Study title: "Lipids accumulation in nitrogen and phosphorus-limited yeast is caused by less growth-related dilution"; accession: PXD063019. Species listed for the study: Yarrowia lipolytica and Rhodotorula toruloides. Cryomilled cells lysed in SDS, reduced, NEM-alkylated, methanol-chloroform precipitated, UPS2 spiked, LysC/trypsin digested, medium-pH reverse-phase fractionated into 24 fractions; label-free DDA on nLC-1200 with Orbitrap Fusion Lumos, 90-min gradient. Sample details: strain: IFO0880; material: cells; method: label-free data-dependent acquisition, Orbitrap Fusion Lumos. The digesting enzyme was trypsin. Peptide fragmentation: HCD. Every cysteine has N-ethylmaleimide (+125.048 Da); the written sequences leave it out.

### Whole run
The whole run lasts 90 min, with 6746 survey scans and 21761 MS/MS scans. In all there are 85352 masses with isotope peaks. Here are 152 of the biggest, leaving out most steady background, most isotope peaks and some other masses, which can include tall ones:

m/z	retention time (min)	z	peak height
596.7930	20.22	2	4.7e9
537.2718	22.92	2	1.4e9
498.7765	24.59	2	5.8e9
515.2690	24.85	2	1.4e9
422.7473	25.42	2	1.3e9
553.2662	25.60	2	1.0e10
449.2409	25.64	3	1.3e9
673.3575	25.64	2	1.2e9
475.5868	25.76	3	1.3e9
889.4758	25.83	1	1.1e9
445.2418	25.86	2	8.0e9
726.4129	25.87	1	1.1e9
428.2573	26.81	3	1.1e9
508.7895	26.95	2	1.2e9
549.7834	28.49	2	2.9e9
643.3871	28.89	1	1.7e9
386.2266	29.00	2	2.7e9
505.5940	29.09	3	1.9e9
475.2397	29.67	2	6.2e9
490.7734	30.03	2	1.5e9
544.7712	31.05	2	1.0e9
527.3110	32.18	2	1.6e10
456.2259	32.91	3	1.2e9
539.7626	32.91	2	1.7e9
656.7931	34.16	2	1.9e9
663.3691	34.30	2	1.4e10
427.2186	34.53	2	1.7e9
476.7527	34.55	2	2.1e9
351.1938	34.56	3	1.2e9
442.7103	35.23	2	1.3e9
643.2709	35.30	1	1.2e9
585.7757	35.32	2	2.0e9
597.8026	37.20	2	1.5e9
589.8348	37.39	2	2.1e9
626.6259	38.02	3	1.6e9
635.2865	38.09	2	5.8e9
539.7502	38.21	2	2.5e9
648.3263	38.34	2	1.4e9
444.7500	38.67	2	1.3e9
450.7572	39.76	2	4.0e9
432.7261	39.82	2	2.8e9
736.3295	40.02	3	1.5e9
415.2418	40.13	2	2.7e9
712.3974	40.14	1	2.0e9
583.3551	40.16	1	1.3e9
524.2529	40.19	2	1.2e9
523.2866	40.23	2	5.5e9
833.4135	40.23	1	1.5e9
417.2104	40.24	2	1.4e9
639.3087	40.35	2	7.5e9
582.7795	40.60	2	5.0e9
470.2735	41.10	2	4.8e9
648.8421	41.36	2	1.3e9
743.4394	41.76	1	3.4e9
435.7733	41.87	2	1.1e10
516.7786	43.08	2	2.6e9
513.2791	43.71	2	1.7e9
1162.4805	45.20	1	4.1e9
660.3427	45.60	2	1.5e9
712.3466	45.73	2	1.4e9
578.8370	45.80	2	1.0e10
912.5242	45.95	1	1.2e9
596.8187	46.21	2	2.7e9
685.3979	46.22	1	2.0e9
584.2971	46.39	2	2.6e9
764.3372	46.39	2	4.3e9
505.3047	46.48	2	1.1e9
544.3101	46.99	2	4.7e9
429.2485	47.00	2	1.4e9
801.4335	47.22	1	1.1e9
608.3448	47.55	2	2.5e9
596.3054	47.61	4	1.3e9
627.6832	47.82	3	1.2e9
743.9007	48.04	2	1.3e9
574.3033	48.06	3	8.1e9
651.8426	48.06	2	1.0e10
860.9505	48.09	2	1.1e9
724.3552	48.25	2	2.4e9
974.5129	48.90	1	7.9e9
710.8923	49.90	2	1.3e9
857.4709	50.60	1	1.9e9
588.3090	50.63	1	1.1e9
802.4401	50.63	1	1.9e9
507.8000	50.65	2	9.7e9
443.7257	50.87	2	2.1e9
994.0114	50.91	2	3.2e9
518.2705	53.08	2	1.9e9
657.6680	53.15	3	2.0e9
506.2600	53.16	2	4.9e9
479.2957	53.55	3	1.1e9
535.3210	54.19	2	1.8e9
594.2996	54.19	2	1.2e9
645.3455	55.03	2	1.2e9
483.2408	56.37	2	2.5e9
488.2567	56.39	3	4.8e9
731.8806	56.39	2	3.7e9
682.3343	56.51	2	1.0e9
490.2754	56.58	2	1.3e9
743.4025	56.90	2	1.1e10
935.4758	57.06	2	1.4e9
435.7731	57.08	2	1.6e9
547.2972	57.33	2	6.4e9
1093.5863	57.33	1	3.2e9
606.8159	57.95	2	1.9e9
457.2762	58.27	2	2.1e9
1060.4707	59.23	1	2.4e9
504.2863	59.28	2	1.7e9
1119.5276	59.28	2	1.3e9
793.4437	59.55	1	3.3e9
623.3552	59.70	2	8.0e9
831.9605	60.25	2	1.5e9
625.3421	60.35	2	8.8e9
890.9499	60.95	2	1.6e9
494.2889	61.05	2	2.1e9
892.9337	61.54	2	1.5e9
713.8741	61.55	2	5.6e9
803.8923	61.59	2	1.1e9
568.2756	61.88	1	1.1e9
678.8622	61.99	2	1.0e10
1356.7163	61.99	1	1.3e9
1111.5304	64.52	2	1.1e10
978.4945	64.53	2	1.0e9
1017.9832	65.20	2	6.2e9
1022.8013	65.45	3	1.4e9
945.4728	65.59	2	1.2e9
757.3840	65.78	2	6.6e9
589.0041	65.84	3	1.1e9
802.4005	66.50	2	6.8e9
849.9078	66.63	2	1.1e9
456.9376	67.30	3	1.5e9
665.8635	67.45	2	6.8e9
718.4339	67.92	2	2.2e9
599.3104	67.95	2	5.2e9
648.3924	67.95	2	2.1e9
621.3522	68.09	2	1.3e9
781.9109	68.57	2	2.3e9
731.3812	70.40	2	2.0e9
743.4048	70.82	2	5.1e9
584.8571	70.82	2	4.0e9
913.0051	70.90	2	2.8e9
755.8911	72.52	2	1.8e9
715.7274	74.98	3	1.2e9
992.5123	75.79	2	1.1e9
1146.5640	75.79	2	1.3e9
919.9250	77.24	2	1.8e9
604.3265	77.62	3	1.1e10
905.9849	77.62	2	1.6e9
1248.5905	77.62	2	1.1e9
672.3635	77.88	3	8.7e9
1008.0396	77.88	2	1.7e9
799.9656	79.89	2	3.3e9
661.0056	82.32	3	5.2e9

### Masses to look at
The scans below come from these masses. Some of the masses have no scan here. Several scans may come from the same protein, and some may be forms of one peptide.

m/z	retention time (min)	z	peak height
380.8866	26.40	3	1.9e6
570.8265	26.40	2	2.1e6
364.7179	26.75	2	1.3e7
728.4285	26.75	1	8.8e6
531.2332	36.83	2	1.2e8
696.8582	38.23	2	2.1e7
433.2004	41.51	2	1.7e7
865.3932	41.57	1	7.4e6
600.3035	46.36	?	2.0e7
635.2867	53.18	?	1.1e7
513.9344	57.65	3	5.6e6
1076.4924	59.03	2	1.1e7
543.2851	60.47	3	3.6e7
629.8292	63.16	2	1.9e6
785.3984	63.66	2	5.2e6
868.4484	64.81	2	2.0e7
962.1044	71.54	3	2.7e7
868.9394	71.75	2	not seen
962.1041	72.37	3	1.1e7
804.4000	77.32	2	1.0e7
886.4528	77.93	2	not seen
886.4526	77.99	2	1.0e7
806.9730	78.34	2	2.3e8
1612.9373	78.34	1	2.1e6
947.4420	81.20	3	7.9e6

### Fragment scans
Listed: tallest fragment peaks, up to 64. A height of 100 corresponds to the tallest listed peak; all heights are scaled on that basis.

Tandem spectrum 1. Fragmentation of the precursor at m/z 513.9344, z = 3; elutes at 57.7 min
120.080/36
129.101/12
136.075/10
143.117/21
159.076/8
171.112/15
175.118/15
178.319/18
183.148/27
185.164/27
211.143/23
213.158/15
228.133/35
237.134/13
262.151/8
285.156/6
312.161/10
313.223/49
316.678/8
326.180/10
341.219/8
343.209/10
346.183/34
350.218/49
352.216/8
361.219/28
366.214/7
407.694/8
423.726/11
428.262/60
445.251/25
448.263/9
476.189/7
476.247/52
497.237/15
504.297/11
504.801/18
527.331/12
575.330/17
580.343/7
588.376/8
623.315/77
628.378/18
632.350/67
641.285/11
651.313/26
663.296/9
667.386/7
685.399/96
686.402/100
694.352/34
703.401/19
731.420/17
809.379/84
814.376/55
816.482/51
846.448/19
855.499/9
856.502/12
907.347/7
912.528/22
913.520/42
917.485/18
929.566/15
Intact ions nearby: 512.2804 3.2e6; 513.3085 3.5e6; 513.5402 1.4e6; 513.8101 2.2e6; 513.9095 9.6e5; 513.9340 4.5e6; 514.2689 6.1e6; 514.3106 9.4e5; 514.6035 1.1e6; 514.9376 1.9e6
Peptide: VHIPGAGVDAFDVSR
ID confidence: almost certain
Close rivals: none
Fragment assignments: 175.118 [y1], 262.151 [y2], 361.219 [y3], 476.247 [y4], 623.315 [y5], 312.161 [y5 2+], 694.352 [y6], 809.379 [y7], 237.134 [b2], 350.218 [b3], 504.297 [b5], 575.330 [b6], 632.350 [b7], 316.678 [b7 2+], 731.420 [b8], 366.214 [b8 2+], 846.448 [b9], 423.726 [b9 2+], 917.485 [b10], 343.209 [y3-H2O], 228.133 [internal-AGV], 285.156 [internal-GAGV], 497.237 [internal-PGAGVD], 120.080 [F immonium]

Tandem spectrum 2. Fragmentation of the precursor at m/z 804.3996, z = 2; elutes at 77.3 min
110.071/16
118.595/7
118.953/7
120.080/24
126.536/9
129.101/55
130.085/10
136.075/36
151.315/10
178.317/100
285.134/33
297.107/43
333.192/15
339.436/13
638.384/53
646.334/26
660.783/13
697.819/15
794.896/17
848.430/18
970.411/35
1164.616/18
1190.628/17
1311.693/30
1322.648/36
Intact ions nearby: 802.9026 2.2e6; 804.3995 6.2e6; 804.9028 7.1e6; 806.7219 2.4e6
Peptide: GLKPEIPSLDNFYD
ID confidence: about even
Close rivals: none
Fragment assignments: 297.107 [y2], 970.411 [y8], 638.384 [b6], 1164.616 [b11], 1311.693 [b12], 120.080 [F immonium], 136.075 [Y immonium]

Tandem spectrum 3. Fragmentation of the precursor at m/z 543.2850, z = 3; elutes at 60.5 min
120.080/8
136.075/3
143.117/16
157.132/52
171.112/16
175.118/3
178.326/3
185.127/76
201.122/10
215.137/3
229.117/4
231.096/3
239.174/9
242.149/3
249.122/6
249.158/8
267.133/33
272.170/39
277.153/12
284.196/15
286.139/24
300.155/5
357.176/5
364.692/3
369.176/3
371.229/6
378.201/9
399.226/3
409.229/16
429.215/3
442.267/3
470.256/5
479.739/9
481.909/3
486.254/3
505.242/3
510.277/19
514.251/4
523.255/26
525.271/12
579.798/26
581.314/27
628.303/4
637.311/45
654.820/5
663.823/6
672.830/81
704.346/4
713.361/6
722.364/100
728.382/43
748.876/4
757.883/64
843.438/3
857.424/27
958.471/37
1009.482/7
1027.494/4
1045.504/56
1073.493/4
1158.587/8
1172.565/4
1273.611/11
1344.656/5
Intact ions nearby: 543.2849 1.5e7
Peptide: IAVADLSTEFATHPR
ID confidence: almost certain
Close rivals: none
Fragment assignments: 175.118 [y1], 272.170 [y2], 409.229 [y3], 510.277 [y4], 581.314 [y5], 728.382 [y6], 364.692 [y6 2+], 857.424 [y7], 429.215 [y7 2+], 958.471 [y8], 479.739 [y8 2+], 1045.504 [y9], 523.255 [y9 2+], 1158.587 [y10], 579.798 [y10 2+], 1273.611 [y11], 637.311 [y11 2+], 1344.656 [y12], 672.830 [y12 2+], 722.364 [y13 2+], 481.909 [y13 3+], 757.883 [y14 2+], 185.127 [b2], 284.196 [b3], 470.256 [b5], 1027.494 [y9-H2O], 514.251 [y9-H2O 2+], 628.303 [y11-H2O 2+], 663.823 [y12-H2O 2+], 713.361 [y13-H2O 2+], 748.876 [y14-H2O 2+], 157.132 [a2], 442.267 [a5], 143.117 [internal-AV-CO], 171.112 [internal-AV], 201.122 [internal-LS], 229.117 [internal-DL], 231.096 [internal-TE], 242.149 [internal-AVA], 286.139 [internal-VAD], 300.155 [internal-ADL], 357.176 [internal-AVAD], 120.080 [F immonium]

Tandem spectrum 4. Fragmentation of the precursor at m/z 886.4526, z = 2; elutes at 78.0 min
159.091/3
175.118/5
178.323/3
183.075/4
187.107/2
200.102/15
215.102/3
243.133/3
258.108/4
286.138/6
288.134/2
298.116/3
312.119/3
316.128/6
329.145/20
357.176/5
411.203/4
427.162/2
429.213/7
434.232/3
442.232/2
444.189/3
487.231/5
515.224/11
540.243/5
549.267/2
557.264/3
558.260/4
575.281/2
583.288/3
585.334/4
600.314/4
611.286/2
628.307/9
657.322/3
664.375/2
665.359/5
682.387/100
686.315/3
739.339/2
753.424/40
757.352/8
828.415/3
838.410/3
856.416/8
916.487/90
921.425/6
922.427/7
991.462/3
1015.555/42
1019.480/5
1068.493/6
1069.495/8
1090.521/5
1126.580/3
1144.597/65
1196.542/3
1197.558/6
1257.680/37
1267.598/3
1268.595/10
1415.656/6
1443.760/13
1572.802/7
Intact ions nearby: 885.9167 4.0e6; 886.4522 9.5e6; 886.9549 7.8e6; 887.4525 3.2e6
Peptide: AQEWLEVYAPPALER
ID confidence: almost certain
Close rivals: none
Fragment assignments: 175.118 [y1], 585.334 [y5], 682.387 [y6], 753.424 [y7], 916.487 [y8], 1015.555 [y9], 1144.597 [y10], 1257.680 [y11], 1443.760 [y12], 1572.802 [y13], 200.102 [b2], 329.145 [b3], 515.224 [b4], 628.307 [b5], 757.352 [b6], 856.416 [b7], 1019.480 [b8], 1090.521 [b9], 664.375 [y6-H2O], 665.359 [y6-NH3], 1126.580 [y10-H2O], 183.075 [b2-NH3], 312.119 [b3-NH3], 611.286 [b5-NH3], 739.339 [b6-H2O], 838.410 [b7-H2O], 1267.598 [b11-NH3], 487.231 [a4], 600.314 [a5], 243.133 [internal-LE], 258.108 [internal-QE], 288.134 [internal-EW-CO], 298.116 [internal-EW-H2O], 316.128 [internal-EW], 411.203 [internal-EWL-H2O], 429.213 [internal-EWL], 444.189 [internal-QEW], 159.091 [W immonium]
Further peaks fit a co-eluting peptide: DVAAFAQFGSDLDASTR, charge 2, m/z 885.92; its peaks: 215.102 [b2], 286.138 [b3], 357.176 [b4], 434.232 [y4], 575.281 [b6], 921.425 [y9], 1068.493 [y10]

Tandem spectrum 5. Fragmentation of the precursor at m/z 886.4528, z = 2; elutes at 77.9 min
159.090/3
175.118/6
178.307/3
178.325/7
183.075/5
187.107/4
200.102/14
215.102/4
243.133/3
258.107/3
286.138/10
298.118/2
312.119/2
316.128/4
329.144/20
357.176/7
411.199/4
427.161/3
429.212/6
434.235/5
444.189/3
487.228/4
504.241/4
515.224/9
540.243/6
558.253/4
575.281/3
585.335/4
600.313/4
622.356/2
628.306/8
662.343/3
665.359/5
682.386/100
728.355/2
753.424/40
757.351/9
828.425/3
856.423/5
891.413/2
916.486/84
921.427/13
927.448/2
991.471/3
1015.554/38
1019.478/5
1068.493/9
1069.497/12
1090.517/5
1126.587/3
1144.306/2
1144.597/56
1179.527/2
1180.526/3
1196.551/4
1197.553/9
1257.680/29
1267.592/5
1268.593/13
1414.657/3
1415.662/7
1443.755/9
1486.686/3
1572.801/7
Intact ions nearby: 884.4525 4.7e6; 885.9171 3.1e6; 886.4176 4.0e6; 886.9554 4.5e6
Same precursor as scan 4 and at about the same time. Shared peaks include that scan's y6, y7, y8, y9, y10, y11, y12 and y13.
Peptide: AQEWLEVYAPPALER
ID confidence: almost certain
Close rivals: none
Fragment assignments: 175.118 [y1], 585.335 [y5], 682.386 [y6], 753.424 [y7], 916.486 [y8], 1015.554 [y9], 1144.597 [y10], 1257.680 [y11], 1443.755 [y12], 1572.801 [y13], 200.102 [b2], 329.144 [b3], 515.224 [b4], 628.306 [b5], 757.351 [b6], 856.423 [b7], 1019.478 [b8], 1090.517 [b9], 665.359 [y6-NH3], 1126.587 [y10-H2O], 183.075 [b2-NH3], 312.119 [b3-NH3], 1267.592 [b11-NH3], 487.228 [a4], 600.313 [a5], 828.425 [a7], 243.133 [internal-LE], 258.107 [internal-QE], 298.118 [internal-EW-H2O], 316.128 [internal-EW], 411.199 [internal-EWL-H2O], 429.212 [internal-EWL], 444.189 [internal-QEW], 558.253 [internal-EWLE], 159.090 [W immonium]
Further peaks fit a co-eluting peptide: DVAAFAQFGSDLDASTR, charge 2, m/z 885.92; its peaks: 215.102 [b2], 286.138 [b3], 357.176 [b4], 434.235 [y4], 504.241 [b5], 575.281 [b6], 662.343 [y6], 921.427 [y9], 1068.493 [y10], 1196.551 [y11], 1414.657 [y13]

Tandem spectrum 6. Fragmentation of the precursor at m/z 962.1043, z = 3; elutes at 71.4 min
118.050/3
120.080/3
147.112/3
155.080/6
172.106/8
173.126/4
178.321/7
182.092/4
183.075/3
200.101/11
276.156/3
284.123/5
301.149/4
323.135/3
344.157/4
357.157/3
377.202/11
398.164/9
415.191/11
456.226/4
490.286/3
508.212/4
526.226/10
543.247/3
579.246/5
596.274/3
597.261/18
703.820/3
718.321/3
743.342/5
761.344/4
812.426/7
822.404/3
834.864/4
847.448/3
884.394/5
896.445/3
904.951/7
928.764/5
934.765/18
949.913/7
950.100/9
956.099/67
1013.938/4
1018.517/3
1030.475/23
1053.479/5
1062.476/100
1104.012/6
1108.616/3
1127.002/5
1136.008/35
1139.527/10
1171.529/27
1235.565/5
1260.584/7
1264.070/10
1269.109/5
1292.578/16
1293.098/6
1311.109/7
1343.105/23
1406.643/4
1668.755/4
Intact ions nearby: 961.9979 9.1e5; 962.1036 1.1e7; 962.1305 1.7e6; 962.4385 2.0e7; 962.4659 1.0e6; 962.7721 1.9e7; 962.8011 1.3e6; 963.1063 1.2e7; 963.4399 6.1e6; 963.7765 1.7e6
Peptide: QATGGQAFPQMVFDHW[+31.9898]QTM[+15.9949]GGAITEK
ID confidence: highly likely
Close rivals: none
Fragment assignments: 147.112 [y1], 276.156 [y2], 377.202 [y3], 490.286 [y4], 822.404 [y8], 1406.643 [y12], 703.820 [y12 2+], 1668.755 [y14], 834.864 [y14 2+], 884.394 [y15 2+], 949.913 [y16 2+], 1013.938 [y17 2+], 1062.476 [y18 2+], 1136.008 [y19 2+], 1171.529 [y20 2+], 1235.565 [y21 2+], 1264.070 [y22 2+], 1292.578 [y23 2+], 1343.105 [y24 2+], 200.101 [b2], 301.149 [b3], 415.191 [b5], 543.247 [b6], 761.344 [b8], 1030.475 [y18-CH4SO 2+], 1053.479 [y18-H2O 2+], 1104.012 [y19-CH4SO 2+], 1127.002 [y19-H2O 2+], 1139.527 [y20-CH4SO 2+], 1260.584 [y23-CH4SO 2+], 1311.109 [y24-CH4SO 2+], 182.092 [b2-H2O], 183.075 [b2-NH3], 284.123 [b3-NH3], 398.164 [b5-NH3], 526.226 [b6-NH3], 596.274 [b7-H2O], 597.261 [b7-NH3], 743.342 [b8-H2O], 172.106 [a2], 956.099 [p-H2O 3+], 344.157 [internal-TGGQ], 357.157 [internal-PQM], 456.226 [internal-PQMV], 718.321 [internal-PQMVFD], 120.080 [F immonium]

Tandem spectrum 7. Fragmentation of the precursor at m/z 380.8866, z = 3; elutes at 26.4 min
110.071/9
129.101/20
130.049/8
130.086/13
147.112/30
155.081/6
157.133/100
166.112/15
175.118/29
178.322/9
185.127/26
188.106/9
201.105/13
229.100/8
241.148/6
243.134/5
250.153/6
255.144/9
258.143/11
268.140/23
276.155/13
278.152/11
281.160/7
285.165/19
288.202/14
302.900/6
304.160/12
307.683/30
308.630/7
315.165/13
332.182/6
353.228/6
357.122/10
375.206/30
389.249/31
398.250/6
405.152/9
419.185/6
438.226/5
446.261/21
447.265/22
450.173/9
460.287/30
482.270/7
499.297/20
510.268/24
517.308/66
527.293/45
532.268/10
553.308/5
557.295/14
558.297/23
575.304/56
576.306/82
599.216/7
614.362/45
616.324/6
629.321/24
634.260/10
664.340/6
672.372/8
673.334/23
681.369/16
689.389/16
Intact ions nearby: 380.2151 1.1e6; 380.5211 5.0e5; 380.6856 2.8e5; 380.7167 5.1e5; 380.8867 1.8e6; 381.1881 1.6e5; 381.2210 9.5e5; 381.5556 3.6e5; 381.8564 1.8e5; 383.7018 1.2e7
Peptide: QRIEPGATLR
ID confidence: almost certain
Close rivals: none
Fragment assignments: 175.118 [y1], 288.202 [y2], 389.249 [y3], 460.287 [y4], 517.308 [y5], 614.362 [y6], 307.683 [y6 2+], 285.165 [b2], 398.250 [b3], 527.293 [b4], 681.369 [b6], 499.297 [y5-H2O], 250.153 [y5-H2O 2+], 268.140 [b2-NH3], 510.268 [b4-NH3], 255.144 [b4-H2O 2+], 304.160 [b5-NH3 2+], 664.340 [b6-NH3], 332.182 [b6-H2O 2+]

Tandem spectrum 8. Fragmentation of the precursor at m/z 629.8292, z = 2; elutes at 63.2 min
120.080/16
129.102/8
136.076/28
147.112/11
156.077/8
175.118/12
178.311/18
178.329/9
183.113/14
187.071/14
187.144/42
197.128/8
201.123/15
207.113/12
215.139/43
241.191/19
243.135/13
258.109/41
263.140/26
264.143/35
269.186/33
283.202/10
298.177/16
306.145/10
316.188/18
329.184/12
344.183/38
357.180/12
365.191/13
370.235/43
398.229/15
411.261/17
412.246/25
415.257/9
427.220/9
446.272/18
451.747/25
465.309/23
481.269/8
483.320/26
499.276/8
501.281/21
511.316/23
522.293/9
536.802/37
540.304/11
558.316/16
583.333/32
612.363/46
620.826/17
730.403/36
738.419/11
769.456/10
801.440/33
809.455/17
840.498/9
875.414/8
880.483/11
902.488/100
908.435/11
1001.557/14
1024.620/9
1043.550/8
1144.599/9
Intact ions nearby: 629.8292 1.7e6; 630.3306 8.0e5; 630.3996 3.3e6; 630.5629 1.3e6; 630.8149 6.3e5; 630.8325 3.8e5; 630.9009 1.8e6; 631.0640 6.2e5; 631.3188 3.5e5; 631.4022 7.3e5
Peptide: ADAVTAFHASLR
ID confidence: almost certain
Close rivals: none
Fragment assignments: 175.118 [y1], 446.272 [y4], 583.333 [y5], 730.403 [y6], 801.440 [y7], 902.488 [y8], 451.747 [y8 2+], 1001.557 [y9], 501.281 [y9 2+], 536.802 [y10 2+], 187.071 [b2], 258.109 [b3], 357.180 [b4], 329.184 [a4], 620.826 [p-H2O 2+], 120.080 [F immonium]

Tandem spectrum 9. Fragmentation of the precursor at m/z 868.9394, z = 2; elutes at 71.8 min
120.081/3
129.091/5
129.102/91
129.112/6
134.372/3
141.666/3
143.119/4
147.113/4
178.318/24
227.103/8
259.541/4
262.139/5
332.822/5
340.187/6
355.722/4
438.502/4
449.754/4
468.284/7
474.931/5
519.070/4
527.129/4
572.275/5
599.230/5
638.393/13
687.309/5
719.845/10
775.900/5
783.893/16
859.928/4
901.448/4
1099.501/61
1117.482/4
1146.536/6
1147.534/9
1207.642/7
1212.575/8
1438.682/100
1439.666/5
Peptide: GLKPEIPSLDN[+0.9840]FYDK
ID confidence: almost certain
Close rivals: none
Fragment assignments: 147.113 [y1], 262.139 [y2], 572.275 [y4], 687.309 [y5], 1099.501 [y9], 1212.575 [y10], 1438.682 [y12], 719.845 [y12 2+], 783.893 [y13 2+], 638.393 [b6], 468.284 [b9 2+], 129.102 [y1-H2O], 143.119 [a2], 227.103 [internal-PE], 340.187 [internal-PEI], 120.081 [F immonium]

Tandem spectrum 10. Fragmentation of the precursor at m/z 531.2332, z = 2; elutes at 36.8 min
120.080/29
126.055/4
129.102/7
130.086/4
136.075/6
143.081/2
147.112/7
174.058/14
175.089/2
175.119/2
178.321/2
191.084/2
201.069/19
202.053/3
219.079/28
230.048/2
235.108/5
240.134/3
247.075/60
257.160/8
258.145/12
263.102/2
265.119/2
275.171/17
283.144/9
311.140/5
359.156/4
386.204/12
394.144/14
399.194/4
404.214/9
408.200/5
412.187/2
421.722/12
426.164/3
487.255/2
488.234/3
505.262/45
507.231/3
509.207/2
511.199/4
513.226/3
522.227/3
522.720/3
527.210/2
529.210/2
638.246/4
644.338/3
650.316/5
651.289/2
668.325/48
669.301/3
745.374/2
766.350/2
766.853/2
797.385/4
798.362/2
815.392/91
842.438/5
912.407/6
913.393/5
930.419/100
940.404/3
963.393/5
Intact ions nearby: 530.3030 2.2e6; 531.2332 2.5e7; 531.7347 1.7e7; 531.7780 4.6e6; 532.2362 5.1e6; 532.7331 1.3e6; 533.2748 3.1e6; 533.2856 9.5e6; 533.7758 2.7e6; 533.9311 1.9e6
Peptide: MDFYTEQK
ID confidence: almost certain
Close rivals: none
Fragment assignments: 147.112 [y1], 275.171 [y2], 404.214 [y3], 505.262 [y4], 668.325 [y5], 815.392 [y6], 408.200 [y6 2+], 930.419 [y7], 247.075 [b2], 394.144 [b3], 129.102 [y1-H2O], 130.086 [y1-NH3], 257.160 [y2-H2O], 258.145 [y2-NH3], 386.204 [y3-H2O], 487.255 [y4-H2O], 488.234 [y4-NH3], 650.316 [y5-H2O], 797.385 [y6-H2O], 798.362 [y6-NH3], 399.194 [y6-H2O 2+], 912.407 [y7-H2O], 913.393 [y7-NH3], 219.079 [a2], 522.227 [p-H2O 2+], 522.720 [p-NH3 2+], 235.108 [internal-DF-CO], 263.102 [internal-DF], 265.119 [internal-YT], 283.144 [internal-FY-CO], 311.140 [internal-FY], 359.156 [internal-TEQ], 412.187 [internal-FYT], 426.164 [internal-DFY], 527.210 [internal-DFYT], 120.080 [F immonium], 136.075 [Y immonium]

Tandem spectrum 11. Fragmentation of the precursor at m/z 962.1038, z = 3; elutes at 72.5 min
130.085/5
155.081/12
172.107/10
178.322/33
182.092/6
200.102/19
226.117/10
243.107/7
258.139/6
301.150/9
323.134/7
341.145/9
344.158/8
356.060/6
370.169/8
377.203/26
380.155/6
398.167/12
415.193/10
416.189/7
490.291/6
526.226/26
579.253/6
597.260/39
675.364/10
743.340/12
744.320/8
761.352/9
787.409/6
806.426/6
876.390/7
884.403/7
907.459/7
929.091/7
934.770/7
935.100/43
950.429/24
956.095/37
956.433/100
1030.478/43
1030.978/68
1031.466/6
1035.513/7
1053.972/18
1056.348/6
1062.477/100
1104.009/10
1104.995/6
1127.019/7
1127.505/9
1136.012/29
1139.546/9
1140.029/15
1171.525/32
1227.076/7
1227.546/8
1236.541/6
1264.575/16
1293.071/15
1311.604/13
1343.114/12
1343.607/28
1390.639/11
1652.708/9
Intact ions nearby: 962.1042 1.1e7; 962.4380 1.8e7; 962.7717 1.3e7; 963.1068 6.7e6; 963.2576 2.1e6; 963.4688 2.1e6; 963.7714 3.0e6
Same precursor as scan 6. A modification may sit on another residue here, which would move the fragments between the two sites. The peaks in common include that scan's b5, b8, y3, y4, y18 2+, y19 2+, y20 2+ and y24 2+.
Peptide: QATGGQAFPQM[+15.9949]VFDHW[+31.9898]QTMGGAITEK
ID confidence: more likely than not
Close rivals: none
Fragment assignments: 377.203 [y3], 490.291 [y4], 675.364 [y7], 907.459 [y9], 1035.513 [y10], 1390.639 [y12], 1652.708 [y14], 876.390 [y15 2+], 1062.477 [y18 2+], 1136.012 [y19 2+], 1171.525 [y20 2+], 1343.114 [y24 2+], 200.102 [b2], 301.150 [b3], 415.193 [b5], 761.352 [b8], 130.085 [y1-NH3], 1236.541 [y11-NH3], 1030.478 [y18-CH4SO 2+], 1053.972 [y18-NH3 2+], 1104.009 [y19-CH4SO 2+], 1127.019 [y19-H2O 2+], 1127.505 [y19-NH3 2+], 182.092 [b2-H2O], 341.145 [b4-NH3], 398.167 [b5-NH3], 526.226 [b6-NH3], 597.260 [b7-NH3], 743.340 [b8-H2O], 744.320 [b8-NH3], 172.107 [a2], 956.095 [p-H2O 3+], 956.433 [p-NH3 3+], 226.117 [internal-PQ], 243.107 [internal-GGQ], 344.158 [internal-TGGQ], 1030.978 [y18-CH4SO 2+ M+1], 1343.607 [y24 2+ M+1]

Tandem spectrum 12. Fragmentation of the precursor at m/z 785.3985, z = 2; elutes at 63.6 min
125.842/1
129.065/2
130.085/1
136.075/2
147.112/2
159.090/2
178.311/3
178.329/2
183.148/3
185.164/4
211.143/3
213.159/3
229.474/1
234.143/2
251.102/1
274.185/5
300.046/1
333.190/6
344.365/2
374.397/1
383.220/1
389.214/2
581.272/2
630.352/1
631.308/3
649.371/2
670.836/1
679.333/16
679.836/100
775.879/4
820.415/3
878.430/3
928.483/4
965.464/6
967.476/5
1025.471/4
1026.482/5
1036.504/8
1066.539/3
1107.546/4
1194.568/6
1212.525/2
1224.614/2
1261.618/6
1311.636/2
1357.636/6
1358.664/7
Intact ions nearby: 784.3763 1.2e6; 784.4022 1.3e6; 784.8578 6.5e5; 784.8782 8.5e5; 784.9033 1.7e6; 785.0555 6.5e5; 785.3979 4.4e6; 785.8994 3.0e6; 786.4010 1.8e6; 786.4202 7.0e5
Peptide: LVYSAASNDFIDVR
ID confidence: almost certain
Close rivals: none
Fragment assignments: 274.185 [y2], 389.214 [y3], 649.371 [y5], 878.430 [y7], 965.464 [y8], 1036.504 [y9], 1107.546 [y10], 1194.568 [y11], 1357.636 [y12], 679.333 [y12 2+], 213.159 [b2], 185.164 [a2], 136.075 [Y immonium]

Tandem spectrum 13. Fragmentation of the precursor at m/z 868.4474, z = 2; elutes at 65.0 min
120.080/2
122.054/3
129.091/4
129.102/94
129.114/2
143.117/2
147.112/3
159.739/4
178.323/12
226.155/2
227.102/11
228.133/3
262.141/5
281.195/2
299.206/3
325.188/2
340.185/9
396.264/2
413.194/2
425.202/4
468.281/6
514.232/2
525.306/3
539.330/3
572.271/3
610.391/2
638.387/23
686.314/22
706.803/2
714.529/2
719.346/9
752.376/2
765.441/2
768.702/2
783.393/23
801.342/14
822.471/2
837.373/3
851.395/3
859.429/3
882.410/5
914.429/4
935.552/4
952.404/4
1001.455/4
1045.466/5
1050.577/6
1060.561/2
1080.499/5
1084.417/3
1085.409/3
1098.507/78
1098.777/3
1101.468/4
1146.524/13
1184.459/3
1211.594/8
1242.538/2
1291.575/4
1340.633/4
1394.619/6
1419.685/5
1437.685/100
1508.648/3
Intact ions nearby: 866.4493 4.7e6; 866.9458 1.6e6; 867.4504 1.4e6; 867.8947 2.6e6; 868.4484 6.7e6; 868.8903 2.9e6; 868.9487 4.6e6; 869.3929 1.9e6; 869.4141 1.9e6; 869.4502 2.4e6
Against scan 9, the neutral mass is about 0.98 Da lighter. Recurring here: scan 9's b6, b9 2+, y1, y2 and y4. Moved by the same mass, divided by the ion's charge: scan 9's y5 to 686.314, y9 to 1098.507, y10 to 1211.594, y12 to 1437.685, y12 2+ to 719.346.
Peptide: GLKPEIPSLDNFYDK
ID confidence: almost certain
Close rivals: none
Fragment assignments: 147.112 [y1], 262.141 [y2], 425.202 [y3], 572.271 [y4], 686.314 [y5], 801.342 [y6], 914.429 [y7], 1001.455 [y8], 1098.507 [y9], 1211.594 [y10], 1340.633 [y11], 1437.685 [y12], 719.346 [y12 2+], 783.393 [y13 2+], 299.206 [b3], 396.264 [b4], 525.306 [b5], 638.387 [b6], 822.471 [b8], 935.552 [b9], 468.281 [b9 2+], 1050.577 [b10], 129.102 [y1-H2O], 1080.499 [y9-H2O], 1419.685 [y12-H2O], 281.195 [b3-H2O], 143.117 [a2], 610.391 [a6], 226.155 [internal-KP], 227.102 [internal-PE], 340.185 [internal-PEI], 120.080 [F immonium]

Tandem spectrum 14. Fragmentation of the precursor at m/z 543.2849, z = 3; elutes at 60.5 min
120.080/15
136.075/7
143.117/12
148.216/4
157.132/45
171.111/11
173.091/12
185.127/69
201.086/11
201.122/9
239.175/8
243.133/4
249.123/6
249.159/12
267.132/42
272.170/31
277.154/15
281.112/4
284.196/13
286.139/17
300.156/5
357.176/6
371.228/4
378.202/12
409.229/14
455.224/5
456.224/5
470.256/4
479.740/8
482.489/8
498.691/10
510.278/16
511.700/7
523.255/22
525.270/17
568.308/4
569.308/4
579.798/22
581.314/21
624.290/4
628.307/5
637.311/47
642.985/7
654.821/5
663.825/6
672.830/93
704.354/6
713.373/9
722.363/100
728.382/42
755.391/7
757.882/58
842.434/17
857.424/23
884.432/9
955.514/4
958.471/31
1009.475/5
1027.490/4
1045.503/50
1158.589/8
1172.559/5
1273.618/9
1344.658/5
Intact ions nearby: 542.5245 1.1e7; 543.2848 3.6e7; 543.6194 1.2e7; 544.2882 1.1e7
The same precursor as scan 3 and at about the same time. Recurring here: scan 3's y10, y10 2+, y11, y11 2+, y12, y12 2+, y13 2+ and y14 2+.
Peptide: IAVADLSTEFATHPR
ID confidence: almost certain
Close rivals: none
Fragment assignments: 272.170 [y2], 409.229 [y3], 510.278 [y4], 581.314 [y5], 728.382 [y6], 857.424 [y7], 958.471 [y8], 479.740 [y8 2+], 1045.503 [y9], 523.255 [y9 2+], 1158.589 [y10], 579.798 [y10 2+], 1273.618 [y11], 637.311 [y11 2+], 1344.658 [y12], 672.830 [y12 2+], 722.363 [y13 2+], 757.882 [y14 2+], 185.127 [b2], 284.196 [b3], 470.256 [b5], 1027.490 [y9-H2O], 628.307 [y11-H2O 2+], 663.825 [y12-H2O 2+], 157.132 [a2], 143.117 [internal-AV-CO], 171.111 [internal-AV], 173.091 [internal-AT], 201.122 [internal-LS], 286.139 [internal-VAD], 300.156 [internal-ADL], 357.176 [internal-AVAD], 120.080 [F immonium]

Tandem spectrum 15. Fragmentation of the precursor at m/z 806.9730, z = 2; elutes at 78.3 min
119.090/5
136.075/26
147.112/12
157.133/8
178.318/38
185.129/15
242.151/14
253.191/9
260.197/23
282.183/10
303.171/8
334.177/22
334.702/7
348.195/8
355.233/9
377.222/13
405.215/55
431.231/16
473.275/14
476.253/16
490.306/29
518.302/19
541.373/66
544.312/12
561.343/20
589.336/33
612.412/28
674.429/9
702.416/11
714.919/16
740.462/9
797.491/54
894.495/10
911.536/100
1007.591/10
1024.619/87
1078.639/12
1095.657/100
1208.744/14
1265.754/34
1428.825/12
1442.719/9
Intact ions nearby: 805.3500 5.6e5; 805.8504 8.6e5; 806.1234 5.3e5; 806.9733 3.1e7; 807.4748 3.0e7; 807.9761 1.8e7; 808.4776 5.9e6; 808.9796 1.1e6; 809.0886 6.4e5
Peptide: ALYGLALNGQAPAILK
ID confidence: almost certain
Close rivals: none
Fragment assignments: 147.112 [y1], 260.197 [y2], 541.373 [y5], 612.412 [y6], 740.462 [y7], 797.491 [y8], 911.536 [y9], 1024.619 [y10], 1095.657 [y11], 1208.744 [y12], 1265.754 [y13], 1428.825 [y14], 714.919 [y14 2+], 185.129 [b2], 348.195 [b3], 405.215 [b4], 518.302 [b5], 589.336 [b6], 702.416 [b7], 1007.591 [y10-NH3], 1078.639 [y11-NH3], 157.133 [a2], 377.222 [a4], 490.306 [a5], 561.343 [a6], 674.429 [a7], 242.151 [internal-GLA], 282.183 [internal-PAI], 334.177 [internal-LYG], 355.233 [internal-GLAL], 136.075 [Y immonium]

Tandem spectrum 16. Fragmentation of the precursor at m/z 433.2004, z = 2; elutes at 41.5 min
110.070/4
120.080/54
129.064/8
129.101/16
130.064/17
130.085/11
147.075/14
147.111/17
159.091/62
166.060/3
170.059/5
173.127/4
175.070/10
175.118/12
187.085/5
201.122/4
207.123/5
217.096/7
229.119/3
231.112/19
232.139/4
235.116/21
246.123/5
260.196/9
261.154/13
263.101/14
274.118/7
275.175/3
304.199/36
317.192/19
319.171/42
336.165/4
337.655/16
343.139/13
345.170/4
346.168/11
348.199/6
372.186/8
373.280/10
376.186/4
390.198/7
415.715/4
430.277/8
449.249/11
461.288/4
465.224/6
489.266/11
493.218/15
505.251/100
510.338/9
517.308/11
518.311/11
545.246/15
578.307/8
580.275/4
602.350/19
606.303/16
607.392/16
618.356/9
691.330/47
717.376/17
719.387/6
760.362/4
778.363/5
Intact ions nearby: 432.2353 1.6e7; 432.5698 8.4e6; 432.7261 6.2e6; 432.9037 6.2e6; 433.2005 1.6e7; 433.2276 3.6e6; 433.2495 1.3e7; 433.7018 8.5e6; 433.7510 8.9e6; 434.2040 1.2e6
Peptide: SSWWSGR
ID confidence: almost certain
Close rivals: none
Fragment assignments: 175.118 [y1], 232.139 [y2], 319.171 [y3], 505.251 [y4], 691.330 [y5], 346.168 [y5 2+], 778.363 [y6], 175.070 [b2], 337.655 [y5-NH3 2+], 343.139 [b3-H2O], 147.075 [a2], 159.091 [W immonium]

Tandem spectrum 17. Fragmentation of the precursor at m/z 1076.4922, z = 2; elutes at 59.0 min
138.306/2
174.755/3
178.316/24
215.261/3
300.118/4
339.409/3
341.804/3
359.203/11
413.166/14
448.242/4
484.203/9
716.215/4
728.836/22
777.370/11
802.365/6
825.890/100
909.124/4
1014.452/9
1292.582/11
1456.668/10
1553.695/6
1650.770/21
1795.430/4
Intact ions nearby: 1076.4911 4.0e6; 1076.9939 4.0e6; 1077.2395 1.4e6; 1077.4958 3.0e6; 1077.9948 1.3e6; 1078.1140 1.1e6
Peptide: [+42.0106]-ASETAPPPPFTPDSPSGDPSR
ID confidence: highly likely
Close rivals: none
Fragment assignments: 359.203 [y3], 802.365 [y8], 1014.452 [y10], 1456.668 [y14], 728.836 [y14 2+], 777.370 [y15 2+], 1650.770 [y16], 825.890 [y16 2+], 413.166 [b4-H2O], 484.203 [b5-H2O], 300.118 [internal-PDS]

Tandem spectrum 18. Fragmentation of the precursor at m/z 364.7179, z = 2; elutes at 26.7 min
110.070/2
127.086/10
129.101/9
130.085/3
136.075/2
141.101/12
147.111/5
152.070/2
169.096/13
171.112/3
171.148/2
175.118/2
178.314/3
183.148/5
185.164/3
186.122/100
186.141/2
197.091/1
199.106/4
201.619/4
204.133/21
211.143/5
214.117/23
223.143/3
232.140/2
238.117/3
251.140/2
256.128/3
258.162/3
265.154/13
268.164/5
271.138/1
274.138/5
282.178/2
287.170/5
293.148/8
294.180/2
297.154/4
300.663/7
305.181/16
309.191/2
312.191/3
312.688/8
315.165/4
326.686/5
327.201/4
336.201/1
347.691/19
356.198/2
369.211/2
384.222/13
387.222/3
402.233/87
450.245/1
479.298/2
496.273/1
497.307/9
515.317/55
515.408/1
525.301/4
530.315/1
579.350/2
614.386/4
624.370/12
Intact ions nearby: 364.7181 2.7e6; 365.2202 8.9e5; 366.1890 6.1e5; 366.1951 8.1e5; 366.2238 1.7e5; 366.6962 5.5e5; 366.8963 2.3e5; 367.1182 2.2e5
Peptide: NVLPTGK
ID confidence: almost certain
Close rivals: none
Fragment assignments: 147.111 [y1], 204.133 [y2], 305.181 [y3], 402.233 [y4], 201.619 [y4 2+], 515.317 [y5], 258.162 [y5 2+], 614.386 [y6], 214.117 [b2], 327.201 [b3], 525.301 [b5], 129.101 [y1-H2O], 130.085 [y1-NH3], 287.170 [y3-H2O], 384.222 [y4-H2O], 497.307 [y5-H2O], 197.091 [b2-NH3], 309.191 [b3-H2O], 186.122 [a2], 171.112 [internal-PT-CO], 183.148 [internal-LP-CO], 199.106 [internal-PT], 211.143 [internal-LP], 238.117 [internal-PTG-H2O], 256.128 [internal-PTG], 294.180 [internal-LPT-H2O], 312.191 [internal-LPT], 369.211 [internal-LPTG]

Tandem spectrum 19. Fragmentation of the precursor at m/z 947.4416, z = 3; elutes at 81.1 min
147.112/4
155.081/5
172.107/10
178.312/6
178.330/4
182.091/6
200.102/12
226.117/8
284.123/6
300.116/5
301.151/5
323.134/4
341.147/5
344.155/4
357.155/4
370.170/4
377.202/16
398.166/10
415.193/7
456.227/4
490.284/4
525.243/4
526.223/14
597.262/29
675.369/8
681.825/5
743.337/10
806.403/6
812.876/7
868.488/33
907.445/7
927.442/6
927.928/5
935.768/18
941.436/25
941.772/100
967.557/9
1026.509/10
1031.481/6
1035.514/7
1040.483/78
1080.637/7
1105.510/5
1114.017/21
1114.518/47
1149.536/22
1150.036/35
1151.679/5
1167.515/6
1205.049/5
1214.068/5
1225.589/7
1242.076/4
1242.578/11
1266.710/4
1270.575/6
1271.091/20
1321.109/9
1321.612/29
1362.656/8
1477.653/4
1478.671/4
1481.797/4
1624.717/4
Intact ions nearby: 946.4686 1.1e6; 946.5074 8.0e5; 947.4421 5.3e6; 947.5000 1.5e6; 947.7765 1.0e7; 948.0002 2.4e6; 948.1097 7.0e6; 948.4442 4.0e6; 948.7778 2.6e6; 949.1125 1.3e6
Compared with scan 6, the neutral mass is about 43.99 Da lighter. Shared peaks include that scan's b2, b3, b5, y1, y3 and y4. Shifted by that mass, divided by the ion's charge: that scan's y12 to 1362.656, y12 2+ to 681.825, y14 2+ to 812.876, y16 2+ to 927.928, y18 2+ to 1040.483.
Peptide: QATGGQAFPQMVFDHW[+3.9949]QTMGGAITEK
ID confidence: highly likely
Close rivals: none
Fragment assignments: 147.112 [y1], 377.202 [y3], 490.284 [y4], 675.369 [y7], 806.403 [y8], 907.445 [y9], 1035.514 [y10], 1225.589 [y11], 1362.656 [y12], 681.825 [y12 2+], 1477.653 [y13], 1624.717 [y14], 812.876 [y14 2+], 927.928 [y16 2+], 1040.483 [y18 2+], 1114.017 [y19 2+], 1149.536 [y20 2+], 1242.076 [y22 2+], 1270.575 [y23 2+], 1321.109 [y24 2+], 200.102 [b2], 301.151 [b3], 415.193 [b5], 1478.671 [b14], 1031.481 [y18-H2O 2+], 1105.510 [y19-NH3 2+], 1205.049 [y21-NH3 2+], 182.091 [b2-H2O], 284.123 [b3-NH3], 341.147 [b4-NH3], 398.166 [b5-NH3], 525.243 [b6-H2O], 526.223 [b6-NH3], 597.262 [b7-NH3], 743.337 [b8-H2O], 1167.515 [b22-NH3 2+], 172.107 [a2], 941.436 [p-H2O 3+], 941.772 [p-NH3 3+], 226.117 [internal-PQ], 344.155 [internal-TGGQ], 456.227 [internal-PQMV], 1114.518 [y19 2+ M+1], 1150.036 [y20 2+ M+1], 1242.578 [y22 2+ M+1]

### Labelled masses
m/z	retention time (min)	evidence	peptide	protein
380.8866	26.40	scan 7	QRIEPGATLR	Transport protein particle complex subunit (A0A0K3CC45)
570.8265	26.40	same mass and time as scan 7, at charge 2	QRIEPGATLR	Transport protein particle complex subunit (A0A0K3CC45)
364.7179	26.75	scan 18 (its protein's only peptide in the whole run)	NVLPTGK	Thiamine diphosphate-binding fold (A0A2T0A4U6) (rests on one peptide)
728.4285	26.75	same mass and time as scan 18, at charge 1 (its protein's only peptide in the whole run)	NVLPTGK	Thiamine diphosphate-binding fold (A0A2T0A4U6) (rests on one peptide)
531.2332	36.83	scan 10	MDFYTEQK	TIF32
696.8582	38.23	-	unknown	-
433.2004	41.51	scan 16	SSWWSGR	Cytochrome c oxidase assembly protein COX20, mitochondrial (A0A0K3CP41)
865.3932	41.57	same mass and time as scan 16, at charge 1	SSWWSGR	Cytochrome c oxidase assembly protein COX20, mitochondrial (A0A0K3CP41)
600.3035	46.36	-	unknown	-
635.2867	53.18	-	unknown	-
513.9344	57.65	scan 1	VHIPGAGVDAFDVSR	TIF32
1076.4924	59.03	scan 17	[+42.0106]-ASETAPPPPFTPDSPSGDPSR	Cytochrome c oxidase assembly protein COX20, mitochondrial (A0A0K3CP41)
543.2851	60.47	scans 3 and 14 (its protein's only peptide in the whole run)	IAVADLSTEFATHPR	THO complex subunit 2 (A0A0K3CF41) (rests on one peptide)
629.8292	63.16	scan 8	ADAVTAFHASLR	Transport protein particle complex subunit (A0A0K3CC45)
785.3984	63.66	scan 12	LVYSAASNDFIDVR	Transport protein particle complex subunit (A0A0K3CC45)
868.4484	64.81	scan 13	GLKPEIPSLDNFYDK	Elongation factor 2 (A0A2T0AAN7)
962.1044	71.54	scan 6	QATGGQAFPQMVFDHW[+31.9898]QTM[+15.9949]GGAITEK	Elongation factor 2 (A0A2T0AAN7)
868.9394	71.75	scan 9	GLKPEIPSLDN[+0.9840]FYDK	Elongation factor 2 (A0A2T0AAN7)
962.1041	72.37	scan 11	QATGGQAFPQM[+15.9949]VFDHW[+31.9898]QTMGGAITEK (uncertain)	Elongation factor 2 (A0A2T0AAN7), if the peptide is right
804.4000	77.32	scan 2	GLKPEIPSLDNFYD (uncertain)	Elongation factor 2 (A0A2T0AAN7), if the peptide is right
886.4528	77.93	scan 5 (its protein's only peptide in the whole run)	AQEWLEVYAPPALER	FGENESH: predicted gene_3.588 protein (A0A0K3CGK5) (rests on one peptide)
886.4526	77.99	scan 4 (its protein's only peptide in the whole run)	AQEWLEVYAPPALER	FGENESH: predicted gene_3.588 protein (A0A0K3CGK5) (rests on one peptide)
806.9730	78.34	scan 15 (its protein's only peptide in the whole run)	ALYGLALNGQAPAILK	RHTO0S09e00342g1_1 (A0A061B2I6) (rests on one peptide)
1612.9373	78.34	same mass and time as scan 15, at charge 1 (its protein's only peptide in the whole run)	ALYGLALNGQAPAILK	RHTO0S09e00342g1_1 (A0A061B2I6) (rests on one peptide)
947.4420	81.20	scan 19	QATGGQAFPQMVFDHW[+3.9949]QTMGGAITEK	Elongation factor 2 (A0A2T0AAN7)

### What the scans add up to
- Scans 1 and 10: 2 peptides of Eukaryotic translation initiation factor 3 subunit A (TIF32, A0A511K8Y7). These scans cover residues 1271-1285 and 1727-1734 of its 2161 residues.
- Scans 6, 9, 13 and 19: 2 peptides of Elongation factor 2 (AAT19DRAFT_14093, A0A2T0AAN7). These scans cover residues 830-855 and 871-885 of its 886 residues. Scans 2 and 11 may belong here too.
- Scans 7, 8 and 12: 3 peptides of Transport protein particle complex subunit (FGENESH: predicted gene_3.504, A0A0K3CC45). These scans cover residues 110-121, 1188-1197 and 1314-1327 of its 1432 residues.
- Scans 16 and 17: 2 peptides of Cytochrome c oxidase assembly protein COX20, mitochondrial (FGENESH: predicted gene_14.169, A0A0K3CP41). These scans cover residues 2-22 and 201-207 of its 208 residues.